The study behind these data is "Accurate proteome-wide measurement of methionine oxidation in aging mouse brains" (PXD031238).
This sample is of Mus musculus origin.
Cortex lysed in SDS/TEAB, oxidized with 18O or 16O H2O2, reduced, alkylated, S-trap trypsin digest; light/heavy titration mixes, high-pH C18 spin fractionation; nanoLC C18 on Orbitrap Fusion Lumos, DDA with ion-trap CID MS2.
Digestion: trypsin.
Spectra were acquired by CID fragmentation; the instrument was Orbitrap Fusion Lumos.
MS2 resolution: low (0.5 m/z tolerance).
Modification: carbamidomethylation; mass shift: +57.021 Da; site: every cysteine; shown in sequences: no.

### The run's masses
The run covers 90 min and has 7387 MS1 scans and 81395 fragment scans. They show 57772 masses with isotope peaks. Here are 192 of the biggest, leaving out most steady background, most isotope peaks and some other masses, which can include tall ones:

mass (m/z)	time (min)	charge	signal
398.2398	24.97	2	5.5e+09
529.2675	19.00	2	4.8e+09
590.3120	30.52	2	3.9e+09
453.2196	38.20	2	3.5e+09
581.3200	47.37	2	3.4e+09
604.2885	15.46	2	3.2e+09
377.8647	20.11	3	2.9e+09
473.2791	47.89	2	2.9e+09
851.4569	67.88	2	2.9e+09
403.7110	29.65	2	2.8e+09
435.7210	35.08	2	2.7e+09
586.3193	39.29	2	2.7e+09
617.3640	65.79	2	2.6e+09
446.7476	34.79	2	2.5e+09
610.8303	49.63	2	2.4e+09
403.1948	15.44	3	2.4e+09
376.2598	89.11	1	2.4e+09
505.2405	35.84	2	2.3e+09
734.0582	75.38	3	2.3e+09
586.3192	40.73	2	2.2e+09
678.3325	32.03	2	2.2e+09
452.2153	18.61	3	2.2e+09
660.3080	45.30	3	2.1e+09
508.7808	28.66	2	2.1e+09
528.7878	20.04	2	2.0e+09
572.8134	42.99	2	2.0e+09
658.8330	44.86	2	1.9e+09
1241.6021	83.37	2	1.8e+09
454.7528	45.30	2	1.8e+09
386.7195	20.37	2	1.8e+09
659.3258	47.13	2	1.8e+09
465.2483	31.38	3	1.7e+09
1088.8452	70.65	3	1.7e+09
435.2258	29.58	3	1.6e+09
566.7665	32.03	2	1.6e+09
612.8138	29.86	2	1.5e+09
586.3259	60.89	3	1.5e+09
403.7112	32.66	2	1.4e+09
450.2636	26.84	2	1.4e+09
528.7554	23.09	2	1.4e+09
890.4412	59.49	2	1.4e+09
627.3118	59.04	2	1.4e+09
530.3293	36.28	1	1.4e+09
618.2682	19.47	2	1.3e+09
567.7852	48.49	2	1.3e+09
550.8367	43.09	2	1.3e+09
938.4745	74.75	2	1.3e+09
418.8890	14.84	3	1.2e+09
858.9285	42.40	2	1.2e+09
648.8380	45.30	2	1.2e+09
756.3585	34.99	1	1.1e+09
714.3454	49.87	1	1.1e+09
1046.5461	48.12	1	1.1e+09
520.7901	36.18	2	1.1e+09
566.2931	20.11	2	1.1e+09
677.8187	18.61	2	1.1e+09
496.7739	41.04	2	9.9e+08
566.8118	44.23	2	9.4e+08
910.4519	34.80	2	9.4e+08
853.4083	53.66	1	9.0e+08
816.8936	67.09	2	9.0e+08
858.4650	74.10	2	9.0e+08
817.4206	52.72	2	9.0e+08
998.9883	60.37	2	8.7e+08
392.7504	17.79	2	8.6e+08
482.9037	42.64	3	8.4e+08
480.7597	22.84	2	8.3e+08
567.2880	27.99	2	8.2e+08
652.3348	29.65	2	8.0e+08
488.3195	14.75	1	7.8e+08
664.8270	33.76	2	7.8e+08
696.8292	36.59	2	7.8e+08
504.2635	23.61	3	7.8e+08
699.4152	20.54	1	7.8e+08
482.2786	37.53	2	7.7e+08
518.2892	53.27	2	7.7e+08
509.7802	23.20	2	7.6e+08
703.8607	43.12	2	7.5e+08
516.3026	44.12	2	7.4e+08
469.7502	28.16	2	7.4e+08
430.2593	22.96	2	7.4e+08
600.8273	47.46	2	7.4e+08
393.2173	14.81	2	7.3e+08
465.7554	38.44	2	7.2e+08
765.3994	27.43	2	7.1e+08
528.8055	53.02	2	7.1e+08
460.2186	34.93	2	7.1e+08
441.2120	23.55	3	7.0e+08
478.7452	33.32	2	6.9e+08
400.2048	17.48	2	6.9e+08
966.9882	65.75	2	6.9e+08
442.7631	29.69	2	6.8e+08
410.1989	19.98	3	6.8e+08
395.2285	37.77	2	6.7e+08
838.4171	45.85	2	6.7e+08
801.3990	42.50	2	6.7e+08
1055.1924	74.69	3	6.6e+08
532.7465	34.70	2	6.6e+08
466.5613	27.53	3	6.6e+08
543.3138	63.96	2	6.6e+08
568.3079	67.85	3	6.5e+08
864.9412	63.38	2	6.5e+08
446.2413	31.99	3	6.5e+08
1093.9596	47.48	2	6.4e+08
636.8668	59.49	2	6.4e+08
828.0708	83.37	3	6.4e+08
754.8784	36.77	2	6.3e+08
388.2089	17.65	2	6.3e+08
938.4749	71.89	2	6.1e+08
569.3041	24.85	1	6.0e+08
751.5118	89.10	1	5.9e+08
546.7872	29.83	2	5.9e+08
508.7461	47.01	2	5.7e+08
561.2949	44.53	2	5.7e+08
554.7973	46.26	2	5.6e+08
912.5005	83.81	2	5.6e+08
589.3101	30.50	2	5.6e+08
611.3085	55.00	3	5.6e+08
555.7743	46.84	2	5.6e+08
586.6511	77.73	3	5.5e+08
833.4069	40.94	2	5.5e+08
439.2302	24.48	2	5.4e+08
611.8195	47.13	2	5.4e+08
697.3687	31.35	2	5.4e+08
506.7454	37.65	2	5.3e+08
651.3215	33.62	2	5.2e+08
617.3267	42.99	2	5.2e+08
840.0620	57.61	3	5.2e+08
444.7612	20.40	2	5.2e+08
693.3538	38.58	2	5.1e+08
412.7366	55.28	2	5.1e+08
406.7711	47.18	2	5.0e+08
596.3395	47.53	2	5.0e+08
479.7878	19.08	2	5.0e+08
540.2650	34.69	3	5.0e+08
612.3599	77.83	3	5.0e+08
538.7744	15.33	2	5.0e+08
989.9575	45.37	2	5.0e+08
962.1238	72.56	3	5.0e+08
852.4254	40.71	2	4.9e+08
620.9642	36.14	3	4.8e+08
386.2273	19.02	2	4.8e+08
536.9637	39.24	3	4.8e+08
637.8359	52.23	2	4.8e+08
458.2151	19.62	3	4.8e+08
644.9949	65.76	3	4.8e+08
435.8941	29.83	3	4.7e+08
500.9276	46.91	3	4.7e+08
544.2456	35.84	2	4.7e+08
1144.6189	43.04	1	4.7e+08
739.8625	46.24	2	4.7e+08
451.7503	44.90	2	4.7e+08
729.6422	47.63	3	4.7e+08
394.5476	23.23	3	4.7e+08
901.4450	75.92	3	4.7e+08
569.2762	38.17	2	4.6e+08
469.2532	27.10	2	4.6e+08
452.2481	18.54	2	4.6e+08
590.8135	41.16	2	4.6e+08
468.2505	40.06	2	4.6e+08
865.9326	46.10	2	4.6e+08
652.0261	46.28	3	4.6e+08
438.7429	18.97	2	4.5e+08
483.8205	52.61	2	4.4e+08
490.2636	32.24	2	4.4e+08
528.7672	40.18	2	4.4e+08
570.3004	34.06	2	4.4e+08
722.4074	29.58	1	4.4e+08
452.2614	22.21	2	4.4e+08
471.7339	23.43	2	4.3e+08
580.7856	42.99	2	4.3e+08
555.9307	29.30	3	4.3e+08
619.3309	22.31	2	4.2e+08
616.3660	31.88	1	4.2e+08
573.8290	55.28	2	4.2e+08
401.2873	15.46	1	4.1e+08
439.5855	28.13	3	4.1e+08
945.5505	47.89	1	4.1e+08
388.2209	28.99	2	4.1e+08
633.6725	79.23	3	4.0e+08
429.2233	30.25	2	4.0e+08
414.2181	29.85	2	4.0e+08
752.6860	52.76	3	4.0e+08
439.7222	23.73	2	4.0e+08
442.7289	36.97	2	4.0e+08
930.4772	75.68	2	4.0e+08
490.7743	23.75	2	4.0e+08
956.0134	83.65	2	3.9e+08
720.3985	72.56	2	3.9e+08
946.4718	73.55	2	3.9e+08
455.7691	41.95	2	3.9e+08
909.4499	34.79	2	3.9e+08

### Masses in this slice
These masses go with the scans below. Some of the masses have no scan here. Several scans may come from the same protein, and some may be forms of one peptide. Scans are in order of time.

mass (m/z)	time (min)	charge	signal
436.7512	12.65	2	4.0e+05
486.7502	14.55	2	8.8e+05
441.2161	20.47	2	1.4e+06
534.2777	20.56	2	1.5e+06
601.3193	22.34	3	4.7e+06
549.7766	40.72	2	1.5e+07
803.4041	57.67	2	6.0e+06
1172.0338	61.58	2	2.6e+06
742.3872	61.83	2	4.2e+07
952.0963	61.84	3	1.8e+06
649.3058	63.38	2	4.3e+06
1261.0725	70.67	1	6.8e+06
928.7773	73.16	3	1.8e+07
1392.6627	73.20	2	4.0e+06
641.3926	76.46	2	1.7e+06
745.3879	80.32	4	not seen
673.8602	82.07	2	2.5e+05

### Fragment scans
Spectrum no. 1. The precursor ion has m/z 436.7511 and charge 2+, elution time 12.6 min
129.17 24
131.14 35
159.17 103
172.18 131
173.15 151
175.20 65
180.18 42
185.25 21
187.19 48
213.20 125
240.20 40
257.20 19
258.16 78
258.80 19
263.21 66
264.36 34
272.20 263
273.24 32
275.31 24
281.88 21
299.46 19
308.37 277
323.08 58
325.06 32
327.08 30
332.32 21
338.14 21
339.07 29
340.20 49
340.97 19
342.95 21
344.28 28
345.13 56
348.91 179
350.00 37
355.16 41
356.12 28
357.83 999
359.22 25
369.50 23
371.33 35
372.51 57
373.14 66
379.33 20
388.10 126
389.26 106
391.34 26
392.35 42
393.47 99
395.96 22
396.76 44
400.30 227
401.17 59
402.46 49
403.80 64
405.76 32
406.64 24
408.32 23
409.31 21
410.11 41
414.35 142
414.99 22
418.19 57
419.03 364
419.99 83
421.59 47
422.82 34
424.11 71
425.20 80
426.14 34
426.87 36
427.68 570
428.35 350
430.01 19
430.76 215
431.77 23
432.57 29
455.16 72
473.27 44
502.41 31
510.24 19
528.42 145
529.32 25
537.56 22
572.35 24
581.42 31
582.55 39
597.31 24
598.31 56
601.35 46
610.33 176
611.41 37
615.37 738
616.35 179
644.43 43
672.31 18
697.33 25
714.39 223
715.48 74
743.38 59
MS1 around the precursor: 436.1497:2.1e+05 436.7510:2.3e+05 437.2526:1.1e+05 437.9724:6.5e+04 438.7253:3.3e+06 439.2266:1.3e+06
Leading candidate: SAVSQKPR
Assignment confidence: secure
Other contenders: n/a
From: Carboxy-terminal domain RNA polymerase II polypeptide A small phosphatase 1 (Ctdsp1, P58466)
Assigned peaks:
131.14,a2
159.17,b2
175.20,y1
240.20,b3-H2O
258.16,b3
272.20,y2
308.37,y5^2
345.13,b4
348.91,y6-H2O^2
357.83,y6^2
393.47,y7^2
400.30,y3
401.17,y3 13C
427.68,p-H2O^2
473.27,b5
528.42,y4
529.32,y4 13C
598.31,y5-NH3
601.35,b6
615.37,y5
616.35,y5 13C
714.39,y6
715.48,y6 13C

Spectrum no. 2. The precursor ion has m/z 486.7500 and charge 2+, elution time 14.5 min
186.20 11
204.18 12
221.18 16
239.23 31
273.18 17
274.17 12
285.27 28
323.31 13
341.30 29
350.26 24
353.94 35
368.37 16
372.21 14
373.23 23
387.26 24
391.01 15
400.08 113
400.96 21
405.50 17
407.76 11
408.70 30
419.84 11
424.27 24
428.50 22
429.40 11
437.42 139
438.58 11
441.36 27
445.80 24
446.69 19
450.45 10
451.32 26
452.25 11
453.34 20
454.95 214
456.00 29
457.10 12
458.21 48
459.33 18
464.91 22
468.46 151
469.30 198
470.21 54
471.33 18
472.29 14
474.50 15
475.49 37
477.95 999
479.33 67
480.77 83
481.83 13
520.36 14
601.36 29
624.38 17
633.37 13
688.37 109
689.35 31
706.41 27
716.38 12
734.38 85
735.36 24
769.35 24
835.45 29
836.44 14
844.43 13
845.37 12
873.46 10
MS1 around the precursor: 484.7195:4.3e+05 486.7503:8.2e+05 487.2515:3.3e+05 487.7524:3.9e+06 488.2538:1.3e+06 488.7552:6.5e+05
Leading candidate: VGQSIM[Oxidation]HGK
Assignment confidence: secure
Other contenders: n/a
From: Adenylate cyclase type 9 (Adcy9, P51830)
Assigned peaks:
285.27,b3
341.30,y3
400.08,y7-H2O^2
437.42,y8^2
468.46,b5-NH3
477.95,p-H2O^2
601.36,y5
688.37,y6
689.35,y6 13C
769.35,b7

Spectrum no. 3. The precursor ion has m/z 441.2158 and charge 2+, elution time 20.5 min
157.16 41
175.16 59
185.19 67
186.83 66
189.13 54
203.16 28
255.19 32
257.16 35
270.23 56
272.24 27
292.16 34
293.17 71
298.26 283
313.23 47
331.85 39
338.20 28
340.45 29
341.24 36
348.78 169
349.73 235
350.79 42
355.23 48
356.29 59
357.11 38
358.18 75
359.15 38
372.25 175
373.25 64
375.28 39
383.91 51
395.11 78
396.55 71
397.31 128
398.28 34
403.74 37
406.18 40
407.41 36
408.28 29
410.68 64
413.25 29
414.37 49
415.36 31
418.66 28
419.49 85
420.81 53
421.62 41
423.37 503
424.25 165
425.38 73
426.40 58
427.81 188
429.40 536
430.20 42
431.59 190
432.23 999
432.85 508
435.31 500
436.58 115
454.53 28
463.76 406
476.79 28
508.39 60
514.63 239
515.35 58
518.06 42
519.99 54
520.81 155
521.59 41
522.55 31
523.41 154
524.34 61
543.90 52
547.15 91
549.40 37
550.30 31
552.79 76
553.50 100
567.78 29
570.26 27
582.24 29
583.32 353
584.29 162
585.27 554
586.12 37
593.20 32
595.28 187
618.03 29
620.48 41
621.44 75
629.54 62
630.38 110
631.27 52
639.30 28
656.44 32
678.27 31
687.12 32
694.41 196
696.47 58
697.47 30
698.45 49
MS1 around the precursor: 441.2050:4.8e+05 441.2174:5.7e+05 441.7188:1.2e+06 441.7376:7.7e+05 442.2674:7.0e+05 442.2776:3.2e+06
Leading candidate: unassigned

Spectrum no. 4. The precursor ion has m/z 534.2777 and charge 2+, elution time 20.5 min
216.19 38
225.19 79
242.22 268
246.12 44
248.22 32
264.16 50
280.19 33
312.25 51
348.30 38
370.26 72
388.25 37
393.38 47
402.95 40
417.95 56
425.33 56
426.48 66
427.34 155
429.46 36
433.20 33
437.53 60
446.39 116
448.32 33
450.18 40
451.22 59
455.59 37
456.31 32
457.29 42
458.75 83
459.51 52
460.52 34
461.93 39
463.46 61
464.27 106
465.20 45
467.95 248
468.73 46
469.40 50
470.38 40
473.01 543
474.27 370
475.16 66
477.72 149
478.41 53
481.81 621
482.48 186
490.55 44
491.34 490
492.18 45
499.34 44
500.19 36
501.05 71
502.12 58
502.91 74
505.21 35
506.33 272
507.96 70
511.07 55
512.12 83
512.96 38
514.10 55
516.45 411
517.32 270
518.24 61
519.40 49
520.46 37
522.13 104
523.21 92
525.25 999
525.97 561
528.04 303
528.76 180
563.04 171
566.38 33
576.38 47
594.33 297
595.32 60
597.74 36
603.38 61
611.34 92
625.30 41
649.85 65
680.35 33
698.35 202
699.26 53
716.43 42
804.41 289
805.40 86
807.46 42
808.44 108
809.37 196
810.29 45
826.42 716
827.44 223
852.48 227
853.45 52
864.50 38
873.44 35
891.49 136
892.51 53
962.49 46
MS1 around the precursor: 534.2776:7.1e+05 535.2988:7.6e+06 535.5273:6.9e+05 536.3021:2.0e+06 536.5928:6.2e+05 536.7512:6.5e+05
Leading candidate: LQQSHPLSAS
Assignment confidence: secure
Other contenders: n/a
From: Spectrin alpha chain, non-erythrocytic 1 (Sptan1, P16546)
Assigned peaks:
225.19,b2-NH3
242.22,b2
246.12,y3-H2O
264.16,y3
370.26,b3
446.39,b8^2
456.31,y5-H2O
457.29,b4
474.27,y5
475.16,y5 13C
477.72,y9^2
481.81,b9^2
525.25,p-H2O^2
576.38,b5-H2O
594.33,b5
595.32,b5 13C
611.34,y6
680.35,y7-H2O
698.35,y7
699.26,y7 13C
804.41,b7
805.40,b7 13C
808.44,y8-H2O
809.37,y8-NH3
810.29,y8-NH3 13C
826.42,y8
827.44,y8 13C
873.44,b8-H2O
891.49,b8
892.51,b8 13C
962.49,b9

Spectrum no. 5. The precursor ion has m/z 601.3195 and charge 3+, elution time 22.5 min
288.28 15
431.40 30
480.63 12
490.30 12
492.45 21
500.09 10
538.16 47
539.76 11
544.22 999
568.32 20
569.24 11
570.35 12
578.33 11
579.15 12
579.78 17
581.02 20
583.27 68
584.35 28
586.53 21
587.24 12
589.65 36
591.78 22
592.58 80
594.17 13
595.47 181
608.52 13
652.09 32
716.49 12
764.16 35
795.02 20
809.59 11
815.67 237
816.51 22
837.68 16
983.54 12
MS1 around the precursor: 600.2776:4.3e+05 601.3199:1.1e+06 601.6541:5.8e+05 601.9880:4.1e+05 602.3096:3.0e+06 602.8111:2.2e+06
Leading candidate: ATPTESPEKPPPPAVQR
Assignment confidence: secure
Other contenders: n/a
From: Uncharacterized protein C1orf198 homolog (Q8C3W1)
Assigned peaks:
431.40,y8^2
544.22,y15^3
568.32,b11^2
595.47,p-H2O^3
652.09,y12^2
815.67,y15^2

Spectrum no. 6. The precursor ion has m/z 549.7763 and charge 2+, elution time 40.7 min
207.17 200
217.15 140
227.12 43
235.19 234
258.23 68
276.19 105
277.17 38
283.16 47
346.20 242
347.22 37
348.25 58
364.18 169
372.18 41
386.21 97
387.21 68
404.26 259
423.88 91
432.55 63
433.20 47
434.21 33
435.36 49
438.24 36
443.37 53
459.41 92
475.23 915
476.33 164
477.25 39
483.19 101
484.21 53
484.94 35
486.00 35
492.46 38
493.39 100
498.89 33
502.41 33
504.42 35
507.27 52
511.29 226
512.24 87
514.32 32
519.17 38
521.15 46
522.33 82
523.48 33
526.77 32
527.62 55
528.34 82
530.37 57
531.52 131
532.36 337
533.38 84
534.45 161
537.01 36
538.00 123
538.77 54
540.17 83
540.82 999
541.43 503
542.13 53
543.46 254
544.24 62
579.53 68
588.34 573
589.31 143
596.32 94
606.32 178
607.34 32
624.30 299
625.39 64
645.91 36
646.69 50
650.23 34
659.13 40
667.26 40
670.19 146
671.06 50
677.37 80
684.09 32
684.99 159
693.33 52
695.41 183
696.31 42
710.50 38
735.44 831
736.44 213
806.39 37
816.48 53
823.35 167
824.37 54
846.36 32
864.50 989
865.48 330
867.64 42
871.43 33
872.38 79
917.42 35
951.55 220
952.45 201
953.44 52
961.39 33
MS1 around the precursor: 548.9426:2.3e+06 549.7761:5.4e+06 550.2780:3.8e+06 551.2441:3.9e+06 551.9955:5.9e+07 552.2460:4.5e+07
Leading candidate: FSEFLAQEK
Assignment confidence: secure
Other contenders: n/a
From: Synaptic vesicle glycoprotein 2A (Sv2a, Q9JIS5)
Assigned peaks:
207.17,a2
217.15,b2-H2O
235.19,b2
276.19,y2
346.20,b3-H2O
364.18,b3
386.21,y3-H2O
404.26,y3
475.23,y4
511.29,b4
512.24,b4 13C
540.82,p-H2O^2
588.34,y5
589.31,y5 13C
596.32,a5
606.32,b5-H2O
607.34,b5-H2O 13C
624.30,b5
625.39,b5 13C
677.37,b6-H2O
695.41,b6
696.31,b6 13C
735.44,y6
736.44,y6 13C
806.39,b7-NH3
823.35,b7
824.37,b7 13C
864.50,y7
865.48,y7 13C
951.55,y8

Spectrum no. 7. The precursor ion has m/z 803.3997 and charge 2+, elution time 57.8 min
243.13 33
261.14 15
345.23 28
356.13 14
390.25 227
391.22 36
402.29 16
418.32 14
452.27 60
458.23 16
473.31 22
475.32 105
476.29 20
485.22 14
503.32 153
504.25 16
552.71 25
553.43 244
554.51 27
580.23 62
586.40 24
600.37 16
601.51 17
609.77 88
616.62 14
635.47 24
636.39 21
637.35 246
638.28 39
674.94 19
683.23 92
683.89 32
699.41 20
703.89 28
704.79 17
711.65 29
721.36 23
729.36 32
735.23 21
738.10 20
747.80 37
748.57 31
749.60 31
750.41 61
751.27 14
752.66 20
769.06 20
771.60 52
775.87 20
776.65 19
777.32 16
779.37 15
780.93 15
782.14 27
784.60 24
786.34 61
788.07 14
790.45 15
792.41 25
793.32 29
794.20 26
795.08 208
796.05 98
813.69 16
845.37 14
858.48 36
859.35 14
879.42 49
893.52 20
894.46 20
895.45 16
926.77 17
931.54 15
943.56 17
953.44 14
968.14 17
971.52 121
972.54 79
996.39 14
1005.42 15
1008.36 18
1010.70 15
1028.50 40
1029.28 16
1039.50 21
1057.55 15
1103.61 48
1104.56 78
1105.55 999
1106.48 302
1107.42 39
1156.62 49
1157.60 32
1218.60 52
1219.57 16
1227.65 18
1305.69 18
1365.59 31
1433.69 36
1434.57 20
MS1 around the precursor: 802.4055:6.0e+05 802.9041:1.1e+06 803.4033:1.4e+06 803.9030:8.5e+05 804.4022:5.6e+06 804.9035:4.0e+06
Leading candidate: LEFLPEEIGQM[Oxidation]QR
Assignment confidence: secure
Other contenders: n/a
From: Leucine-rich repeat-containing protein 7 (Lrrc7, Q80TE7)
Assigned peaks:
243.13,b2
390.25,b3
391.22,b3 13C
475.32,a4
503.32,b4
504.25,b4 13C
729.36,b6
858.48,b7
971.52,b8
972.54,b8 13C
1028.50,b9
1103.61,y9
1156.62,b10
1157.60,b10 13C

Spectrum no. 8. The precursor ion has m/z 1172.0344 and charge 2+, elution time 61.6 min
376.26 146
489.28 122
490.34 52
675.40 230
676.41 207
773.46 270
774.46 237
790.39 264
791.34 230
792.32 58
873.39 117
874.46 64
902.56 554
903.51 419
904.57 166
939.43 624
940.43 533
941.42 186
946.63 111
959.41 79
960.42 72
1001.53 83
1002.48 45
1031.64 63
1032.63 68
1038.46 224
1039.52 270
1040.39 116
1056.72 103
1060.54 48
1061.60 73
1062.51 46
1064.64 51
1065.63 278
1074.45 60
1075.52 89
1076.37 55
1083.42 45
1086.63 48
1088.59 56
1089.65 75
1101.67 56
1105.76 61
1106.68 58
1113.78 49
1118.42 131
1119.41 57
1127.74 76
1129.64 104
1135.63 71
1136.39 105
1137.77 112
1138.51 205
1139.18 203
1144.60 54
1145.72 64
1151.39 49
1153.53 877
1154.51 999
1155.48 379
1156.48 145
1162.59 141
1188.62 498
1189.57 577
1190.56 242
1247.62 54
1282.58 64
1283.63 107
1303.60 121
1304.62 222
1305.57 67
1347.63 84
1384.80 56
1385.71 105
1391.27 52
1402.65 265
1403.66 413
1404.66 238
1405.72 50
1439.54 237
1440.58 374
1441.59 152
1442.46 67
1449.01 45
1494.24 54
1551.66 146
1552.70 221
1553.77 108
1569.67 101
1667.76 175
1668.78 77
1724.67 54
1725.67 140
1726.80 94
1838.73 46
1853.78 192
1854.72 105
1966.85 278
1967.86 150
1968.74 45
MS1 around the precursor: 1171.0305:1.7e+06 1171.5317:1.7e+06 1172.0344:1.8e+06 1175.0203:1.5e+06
Leading candidate: LVQYLRECEDVM[Oxidation]DWINDK via the M+1 peak
Assignment confidence: favoured
Other contenders: LVQ[Deamidated]YLRECEDVM[Oxidation]DWINDK, outside chance
From: Spectrin alpha chain, non-erythrocytic 1 (Sptan1, P16546)
Assigned peaks (best match):
376.26,y3
489.28,y4
490.34,y4 13C
675.40,y5
773.46,b6
790.39,y6
902.56,b7
1001.53,y15^2
1062.51,b8
1065.63,y16^2
1151.39,y9
1162.59,p-H2O^2
1405.72,b11
1440.58,y11
1441.59,y11 13C
1551.66,y12-H2O
1552.70,b12
1553.77,b12 13C
1569.67,y12
1667.76,b13
1668.78,b13 13C
1725.67,y13
1726.80,y13 13C
1838.73,y14
1853.78,b14
1854.72,b14 13C
1966.85,b15
1967.86,b15 13C

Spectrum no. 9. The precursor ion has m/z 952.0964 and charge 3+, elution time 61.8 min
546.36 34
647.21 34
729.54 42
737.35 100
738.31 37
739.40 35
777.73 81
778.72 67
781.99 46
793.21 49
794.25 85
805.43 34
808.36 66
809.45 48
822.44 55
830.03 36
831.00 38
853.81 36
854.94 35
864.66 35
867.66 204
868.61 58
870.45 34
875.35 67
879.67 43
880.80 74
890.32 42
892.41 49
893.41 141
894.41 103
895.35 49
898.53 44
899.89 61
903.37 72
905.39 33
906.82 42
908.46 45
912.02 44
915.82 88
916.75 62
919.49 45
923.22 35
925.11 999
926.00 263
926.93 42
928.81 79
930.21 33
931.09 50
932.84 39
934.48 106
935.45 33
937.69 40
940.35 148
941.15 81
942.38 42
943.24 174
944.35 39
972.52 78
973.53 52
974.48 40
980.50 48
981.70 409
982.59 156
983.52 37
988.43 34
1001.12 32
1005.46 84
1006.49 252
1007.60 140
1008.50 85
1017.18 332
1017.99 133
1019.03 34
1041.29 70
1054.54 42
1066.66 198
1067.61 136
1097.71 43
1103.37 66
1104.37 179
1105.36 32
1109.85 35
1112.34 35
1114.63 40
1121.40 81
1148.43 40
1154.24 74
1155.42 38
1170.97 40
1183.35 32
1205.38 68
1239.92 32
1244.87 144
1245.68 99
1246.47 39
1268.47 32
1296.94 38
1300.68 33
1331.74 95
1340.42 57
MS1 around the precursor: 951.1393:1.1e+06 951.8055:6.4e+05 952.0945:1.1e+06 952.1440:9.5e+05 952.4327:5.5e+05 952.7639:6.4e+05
Leading candidate: unassigned

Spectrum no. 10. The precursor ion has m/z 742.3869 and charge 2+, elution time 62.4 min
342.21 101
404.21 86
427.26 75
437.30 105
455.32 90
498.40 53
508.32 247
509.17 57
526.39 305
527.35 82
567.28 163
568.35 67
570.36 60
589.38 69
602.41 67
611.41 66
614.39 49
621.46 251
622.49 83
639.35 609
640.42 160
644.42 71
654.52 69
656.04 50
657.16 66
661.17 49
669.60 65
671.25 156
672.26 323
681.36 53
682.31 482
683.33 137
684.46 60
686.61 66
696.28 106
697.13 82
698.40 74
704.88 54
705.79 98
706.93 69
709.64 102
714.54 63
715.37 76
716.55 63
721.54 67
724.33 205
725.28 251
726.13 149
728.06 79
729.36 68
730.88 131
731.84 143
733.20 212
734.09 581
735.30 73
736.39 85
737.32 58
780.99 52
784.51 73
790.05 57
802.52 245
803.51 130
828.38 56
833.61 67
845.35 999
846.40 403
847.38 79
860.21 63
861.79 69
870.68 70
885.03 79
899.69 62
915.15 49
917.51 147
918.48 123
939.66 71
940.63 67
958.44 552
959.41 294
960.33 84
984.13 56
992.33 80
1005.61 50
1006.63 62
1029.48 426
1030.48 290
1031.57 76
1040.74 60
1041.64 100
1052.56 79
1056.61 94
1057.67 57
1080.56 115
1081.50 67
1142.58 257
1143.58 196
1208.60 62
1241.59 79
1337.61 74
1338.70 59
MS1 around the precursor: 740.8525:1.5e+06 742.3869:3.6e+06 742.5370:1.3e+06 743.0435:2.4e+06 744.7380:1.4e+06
Leading candidate: ELVLALYDYQEK
Assignment confidence: secure
Other contenders: n/a
From: Spectrin alpha chain, non-erythrocytic 1 (Sptan1, P16546)
Assigned peaks:
342.21,b3
404.21,y3
427.26,a4
437.30,b4-H2O
455.32,b4
498.40,a5
508.32,b5-H2O
509.17,b5-H2O 13C
526.39,b5
527.35,b5 13C
567.28,y4
568.35,y4 13C
611.41,a6
621.46,y10^2 or b6-H2O
639.35,b6
640.42,b6 13C
682.31,y5
683.33,y5 13C
733.20,p-H2O^2
784.51,b7-H2O
802.52,b7
803.51,b7 13C
828.38,y6-NH3
845.35,y6
846.40,y6 13C
917.51,b8
958.44,y7
959.41,y7 13C
1029.48,y8
1030.48,y8 13C
1052.56,a9
1080.56,b9
1081.50,b9 13C
1142.58,y9
1143.58,y9 13C
1208.60,b10
1241.59,y10

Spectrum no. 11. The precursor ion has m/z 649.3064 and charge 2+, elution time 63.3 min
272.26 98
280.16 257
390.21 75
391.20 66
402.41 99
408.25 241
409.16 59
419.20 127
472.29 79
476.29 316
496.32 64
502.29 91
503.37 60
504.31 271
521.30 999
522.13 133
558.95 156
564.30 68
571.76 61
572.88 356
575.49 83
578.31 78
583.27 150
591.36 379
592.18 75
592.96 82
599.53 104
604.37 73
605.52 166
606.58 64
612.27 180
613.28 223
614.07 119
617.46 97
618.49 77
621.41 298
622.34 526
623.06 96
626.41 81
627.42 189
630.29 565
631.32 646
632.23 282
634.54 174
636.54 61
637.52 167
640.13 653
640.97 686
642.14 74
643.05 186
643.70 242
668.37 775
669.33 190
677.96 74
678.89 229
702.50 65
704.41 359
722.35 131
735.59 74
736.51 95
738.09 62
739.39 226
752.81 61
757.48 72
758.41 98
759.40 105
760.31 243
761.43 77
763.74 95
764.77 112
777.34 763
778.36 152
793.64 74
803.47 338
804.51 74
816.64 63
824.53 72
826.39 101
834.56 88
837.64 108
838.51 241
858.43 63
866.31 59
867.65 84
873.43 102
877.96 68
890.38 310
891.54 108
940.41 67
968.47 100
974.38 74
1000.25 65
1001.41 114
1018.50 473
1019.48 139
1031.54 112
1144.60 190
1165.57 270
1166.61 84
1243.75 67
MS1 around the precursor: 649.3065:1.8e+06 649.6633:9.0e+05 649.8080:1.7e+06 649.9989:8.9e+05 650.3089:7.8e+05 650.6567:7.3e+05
Leading candidate: LDENSAFLQFN
Assignment confidence: secure
Other contenders: n/a
From: Spectrin alpha chain, non-erythrocytic 1 (Sptan1, P16546)
Assigned peaks:
280.16,y2
390.21,y3-H2O
408.25,y3
409.16,y3 13C
472.29,b4
504.31,y4-NH3
521.30,y4
522.13,y4 13C
612.27,b6-H2O
613.28,b6-NH3
630.29,b6
640.13,p-H2O^2
668.37,y5
669.33,y5 13C
722.35,y6-NH3
739.39,y6
759.40,b7-H2O
760.31,b7-NH3
761.43,b7-NH3 13C
777.34,b7
778.36,b7 13C
826.39,y7
873.43,b8-NH3
890.38,b8
891.54,b8 13C
940.41,y8
1001.41,b9-NH3
1018.50,b9
1019.48,b9 13C
1165.57,b10
1166.61,b10 13C

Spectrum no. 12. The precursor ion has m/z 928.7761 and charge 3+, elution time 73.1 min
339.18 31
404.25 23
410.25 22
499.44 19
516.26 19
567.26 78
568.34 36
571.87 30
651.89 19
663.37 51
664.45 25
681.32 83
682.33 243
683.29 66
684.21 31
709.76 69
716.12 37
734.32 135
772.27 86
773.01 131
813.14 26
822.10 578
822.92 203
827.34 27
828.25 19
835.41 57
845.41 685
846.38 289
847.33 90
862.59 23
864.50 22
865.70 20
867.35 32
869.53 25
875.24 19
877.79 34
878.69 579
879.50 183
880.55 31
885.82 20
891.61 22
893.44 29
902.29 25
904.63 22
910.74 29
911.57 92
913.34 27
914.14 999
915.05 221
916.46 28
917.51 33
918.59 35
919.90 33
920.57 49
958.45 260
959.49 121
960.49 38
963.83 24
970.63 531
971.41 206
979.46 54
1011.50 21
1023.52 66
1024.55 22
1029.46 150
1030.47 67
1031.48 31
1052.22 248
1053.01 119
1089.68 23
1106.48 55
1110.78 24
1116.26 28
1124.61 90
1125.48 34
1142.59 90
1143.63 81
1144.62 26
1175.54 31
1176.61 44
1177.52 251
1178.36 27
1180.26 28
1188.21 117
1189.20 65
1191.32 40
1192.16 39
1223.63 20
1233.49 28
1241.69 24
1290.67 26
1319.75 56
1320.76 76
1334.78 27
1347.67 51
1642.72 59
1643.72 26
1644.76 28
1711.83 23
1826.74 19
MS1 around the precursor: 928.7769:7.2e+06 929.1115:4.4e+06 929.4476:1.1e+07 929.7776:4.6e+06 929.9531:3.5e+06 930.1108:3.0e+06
Relative to scan 10, the neutral mass is about 1300.55 Da heavier. The peaks in common include scan 10's y3, y4, y5, y6, y7, y8, y9 and y10. Shifted by that mass: scan 10's b3 to 1642.72 (b15 here).
Leading candidate: Q[Deamidated]QVAPMDDETGKELVLALYDYQEK
Assignment confidence: uncertain
Other contenders: QQ[Deamidated]VAPMDDETGKELVLALYDYQEK, outside chance
The fragments leave the site open.
From: Spectrin alpha chain, non-erythrocytic 1 (Sptan1, P16546), if the peptide is right
Assigned peaks (best match):
339.18,b3-H2O
404.25,y3
410.25,b4-H2O
567.26,y4
568.34,y4 13C
571.87,y9^2
682.33,y5
683.29,y5 13C
772.27,b14^2
822.10,b15^2
827.34,y6-H2O
845.41,y6
846.38,y6 13C
878.69,b16^2
914.14,b17^2
958.45,y7
959.49,y7 13C
970.63,b18^2
1011.50,y8-H2O
1029.46,y8
1030.47,y8 13C
1052.22,b19^2
1124.61,y9-H2O
1125.48,y9-H2O 13C
1142.59,y9
1143.63,y9 13C
1191.32,b21^2
1241.69,y10
1642.72,b15
1643.72,b15 13C

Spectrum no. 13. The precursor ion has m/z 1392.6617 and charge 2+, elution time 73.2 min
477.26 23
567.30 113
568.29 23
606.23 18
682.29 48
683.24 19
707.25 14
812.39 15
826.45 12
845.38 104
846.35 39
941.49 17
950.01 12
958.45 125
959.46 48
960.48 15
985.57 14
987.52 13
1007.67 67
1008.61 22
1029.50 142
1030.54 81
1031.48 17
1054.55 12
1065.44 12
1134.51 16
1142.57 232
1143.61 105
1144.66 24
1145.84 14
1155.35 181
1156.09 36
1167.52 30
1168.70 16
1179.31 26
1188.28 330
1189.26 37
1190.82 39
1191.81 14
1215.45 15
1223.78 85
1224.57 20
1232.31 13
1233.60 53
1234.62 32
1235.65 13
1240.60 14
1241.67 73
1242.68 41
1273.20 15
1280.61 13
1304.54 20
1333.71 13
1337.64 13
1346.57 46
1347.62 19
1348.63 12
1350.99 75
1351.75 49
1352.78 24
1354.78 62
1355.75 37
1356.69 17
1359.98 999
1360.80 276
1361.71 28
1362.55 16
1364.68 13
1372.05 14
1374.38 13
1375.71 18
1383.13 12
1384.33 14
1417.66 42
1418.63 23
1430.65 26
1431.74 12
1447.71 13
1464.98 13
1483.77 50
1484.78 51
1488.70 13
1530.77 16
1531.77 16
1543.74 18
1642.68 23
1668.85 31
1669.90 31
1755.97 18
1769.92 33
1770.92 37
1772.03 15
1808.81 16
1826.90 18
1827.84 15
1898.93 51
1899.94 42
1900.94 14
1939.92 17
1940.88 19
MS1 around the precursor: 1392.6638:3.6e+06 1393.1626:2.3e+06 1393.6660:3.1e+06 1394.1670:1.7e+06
Relative to scan 10, this peptide measures about 1300.55 Da heavier. Shared peaks include scan 10's y4, y5, y6, y7, y8, y9 and y10. Shifted by that mass: scan 10's b3 to 1642.68 (b15 here).
Leading candidate: Q[Deamidated]QVAPMDDETGKELVLALYDYQEK
Assignment confidence: favoured
Other contenders: QQ[Deamidated]VAPMDDETGKELVLALYDYQEK, outside chance
The fragments leave the site open.
From: Spectrin alpha chain, non-erythrocytic 1 (Sptan1, P16546)
Assigned peaks (best match):
567.30,y4
568.29,y4 13C
682.29,y5
683.24,y5 13C
845.38,y6
846.35,y6 13C
958.45,y7
959.46,y7 13C
1007.67,y17^2
1029.50,y8
1030.54,y8 13C
1142.57,y9
1143.61,y9 13C
1155.35,b11-H2O
1179.31,y20^2
1223.78,y10-H2O
1241.67,y10
1242.68,y10 13C
1354.78,y11
1355.75,y11 13C
1430.65,b13
1431.74,b13 13C
1483.77,y12
1484.78,y12 13C
1642.68,b15
1668.85,y14
1669.90,y14 13C
1769.92,y15
1770.92,y15 13C
1898.93,y16
1899.94,y16 13C

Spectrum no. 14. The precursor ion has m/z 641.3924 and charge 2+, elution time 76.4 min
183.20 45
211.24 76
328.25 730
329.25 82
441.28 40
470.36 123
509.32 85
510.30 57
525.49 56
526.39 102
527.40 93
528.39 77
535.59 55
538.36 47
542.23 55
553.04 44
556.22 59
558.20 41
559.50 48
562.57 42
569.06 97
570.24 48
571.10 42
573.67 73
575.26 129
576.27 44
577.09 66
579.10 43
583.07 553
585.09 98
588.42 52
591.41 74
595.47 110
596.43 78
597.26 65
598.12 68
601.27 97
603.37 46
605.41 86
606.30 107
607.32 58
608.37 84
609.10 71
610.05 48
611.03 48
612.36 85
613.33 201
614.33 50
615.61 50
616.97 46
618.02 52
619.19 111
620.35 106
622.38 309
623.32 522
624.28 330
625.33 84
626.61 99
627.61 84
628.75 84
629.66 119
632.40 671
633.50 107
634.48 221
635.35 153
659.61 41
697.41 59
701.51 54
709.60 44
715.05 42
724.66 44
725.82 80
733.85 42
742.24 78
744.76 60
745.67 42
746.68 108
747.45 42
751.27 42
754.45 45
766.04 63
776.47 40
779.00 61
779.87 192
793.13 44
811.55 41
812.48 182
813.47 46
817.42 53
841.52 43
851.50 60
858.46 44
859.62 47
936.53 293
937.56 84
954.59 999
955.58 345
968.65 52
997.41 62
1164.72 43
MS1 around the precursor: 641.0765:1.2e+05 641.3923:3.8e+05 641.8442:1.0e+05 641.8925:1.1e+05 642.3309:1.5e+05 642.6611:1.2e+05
Leading candidate: LLSGVGIGGSIPIV
Assignment confidence: secure
Other contenders: n/a
From: Synaptic vesicle glycoprotein 2A (Sv2a, Q9JIS5)
Assigned peaks:
328.25,y3
441.28,y4
470.36,b5
509.32,b6-H2O
622.38,b7-H2O
632.40,p-H2O^2
697.41,b8
754.45,b9
812.48,y9
841.52,b10
936.53,b11-H2O
937.56,b11-H2O 13C
954.59,b11
955.58,b11 13C
968.65,y11
1164.72,b13

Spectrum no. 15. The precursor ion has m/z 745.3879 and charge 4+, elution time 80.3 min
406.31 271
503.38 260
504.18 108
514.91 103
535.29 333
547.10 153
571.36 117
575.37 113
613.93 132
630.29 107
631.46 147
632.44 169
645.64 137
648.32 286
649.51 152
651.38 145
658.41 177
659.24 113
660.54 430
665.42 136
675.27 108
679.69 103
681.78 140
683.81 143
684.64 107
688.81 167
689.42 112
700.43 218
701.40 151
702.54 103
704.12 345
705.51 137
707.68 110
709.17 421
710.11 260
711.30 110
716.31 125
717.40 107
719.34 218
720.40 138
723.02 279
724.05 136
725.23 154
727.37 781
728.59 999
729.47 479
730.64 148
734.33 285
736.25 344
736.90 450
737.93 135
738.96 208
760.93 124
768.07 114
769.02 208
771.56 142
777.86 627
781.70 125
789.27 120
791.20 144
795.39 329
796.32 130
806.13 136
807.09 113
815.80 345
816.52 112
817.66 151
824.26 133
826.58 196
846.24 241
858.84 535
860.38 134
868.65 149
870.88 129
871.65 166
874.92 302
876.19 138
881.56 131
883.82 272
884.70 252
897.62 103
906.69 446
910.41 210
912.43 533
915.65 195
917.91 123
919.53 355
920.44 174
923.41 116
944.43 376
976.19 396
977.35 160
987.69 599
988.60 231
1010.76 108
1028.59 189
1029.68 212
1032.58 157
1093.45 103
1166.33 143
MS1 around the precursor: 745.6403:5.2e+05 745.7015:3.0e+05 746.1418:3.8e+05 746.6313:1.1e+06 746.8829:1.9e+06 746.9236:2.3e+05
Leading candidate: FPLGDGQSLLLADALHTHSPLFLEGSSR
Assignment confidence: secure
Other contenders: n/a
From: Membrane-associated phosphatidylinositol transfer protein 3 (Pitpnm3, Q3UHE1)
Assigned peaks:
406.31,y4
535.29,y5
648.32,y6
649.51,y6 13C
777.86,b22^3
791.20,y14^2
795.39,y7
796.32,y7 13C
826.58,y15^2
858.84,b24^3
906.69,b26^3
912.43,y26^3
919.53,y17^2
976.19,y18^2
987.69,b19^2
1028.59,b10
1032.58,y19^2
1166.33,b22^2

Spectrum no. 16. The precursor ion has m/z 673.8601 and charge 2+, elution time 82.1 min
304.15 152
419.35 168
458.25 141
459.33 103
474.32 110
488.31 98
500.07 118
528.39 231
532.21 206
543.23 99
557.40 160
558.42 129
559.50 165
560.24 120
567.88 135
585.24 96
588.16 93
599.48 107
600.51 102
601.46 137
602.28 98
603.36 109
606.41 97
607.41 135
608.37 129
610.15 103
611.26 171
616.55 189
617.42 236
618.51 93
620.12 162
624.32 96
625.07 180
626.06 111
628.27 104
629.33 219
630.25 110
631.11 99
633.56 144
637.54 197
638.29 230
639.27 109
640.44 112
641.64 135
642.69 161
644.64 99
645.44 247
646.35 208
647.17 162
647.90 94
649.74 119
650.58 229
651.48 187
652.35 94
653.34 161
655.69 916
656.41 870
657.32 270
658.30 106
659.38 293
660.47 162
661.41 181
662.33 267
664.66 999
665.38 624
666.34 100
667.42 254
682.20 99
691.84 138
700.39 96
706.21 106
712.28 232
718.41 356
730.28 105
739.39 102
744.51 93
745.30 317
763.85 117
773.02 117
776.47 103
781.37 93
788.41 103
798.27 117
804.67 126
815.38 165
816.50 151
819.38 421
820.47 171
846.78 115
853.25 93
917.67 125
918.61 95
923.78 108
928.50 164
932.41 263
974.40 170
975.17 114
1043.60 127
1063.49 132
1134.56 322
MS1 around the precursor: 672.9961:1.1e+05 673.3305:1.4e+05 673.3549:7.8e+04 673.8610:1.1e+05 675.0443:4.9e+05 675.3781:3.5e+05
Leading candidate: VLAMLTWLDER
Assignment confidence: secure
Other contenders: n/a
From: Beta-1,3-galactosyltransferase 6 (B3galt6, Q91Z92)
Assigned peaks:
304.15,y2
528.39,b5
532.21,y4
629.33,b6
630.25,b6 13C
664.66,p-H2O^2
718.41,y5
815.38,b7
819.38,y6
820.47,y6 13C
928.50,b8
932.41,y7
1043.60,b9
1063.49,y8
1134.56,y9

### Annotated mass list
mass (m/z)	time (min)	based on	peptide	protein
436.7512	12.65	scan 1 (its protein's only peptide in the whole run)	SAVSQKPR	Ctdsp1 (rests on one peptide)
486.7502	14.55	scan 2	VGQSIM[Oxidation]HGK	Adcy9
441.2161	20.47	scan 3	no label	-
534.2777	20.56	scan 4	LQQSHPLSAS	Sptan1
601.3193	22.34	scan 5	ATPTESPEKPPPPAVQR	Uncharacterized protein C1orf198 homolog (Q8C3W1)
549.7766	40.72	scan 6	FSEFLAQEK	Sv2a
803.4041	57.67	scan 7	LEFLPEEIGQM[Oxidation]QR	Lrrc7
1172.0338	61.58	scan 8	LVQYLRECEDVM[Oxidation]DWINDK via the M+1 peak (modification uncertain)	Sptan1
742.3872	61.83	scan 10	ELVLALYDYQEK	Sptan1
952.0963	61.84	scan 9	no label	-
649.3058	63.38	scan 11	LDENSAFLQFN	Sptan1
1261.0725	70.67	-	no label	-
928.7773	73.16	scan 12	Q[Deamidated]QVAPMDDETGKELVLALYDYQEK (uncertain)	Sptan1, if the peptide is right
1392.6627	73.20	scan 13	Q[Deamidated]QVAPMDDETGKELVLALYDYQEK (site uncertain)	Sptan1
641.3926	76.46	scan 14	LLSGVGIGGSIPIV	Sv2a
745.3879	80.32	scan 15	FPLGDGQSLLLADALHTHSPLFLEGSSR	Pitpnm3
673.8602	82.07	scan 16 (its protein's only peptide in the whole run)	VLAMLTWLDER	B3galt6 (rests on one peptide)

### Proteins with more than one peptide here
- Scans 4, 8, 10, 11 and 13: 5 peptides of Spectrin alpha chain, non-erythrocytic 1 (Sptan1, P16546). These scans cover residues 151-168, 321-330, 958-981 and 1972-1982 of its 2472 residues. Scan 12 may belong here too.
- Scans 6 and 14: 2 peptides of Synaptic vesicle glycoprotein 2A (Sv2a, Q9JIS5). These scans cover residues 263-276 and 280-288 of its 742 residues.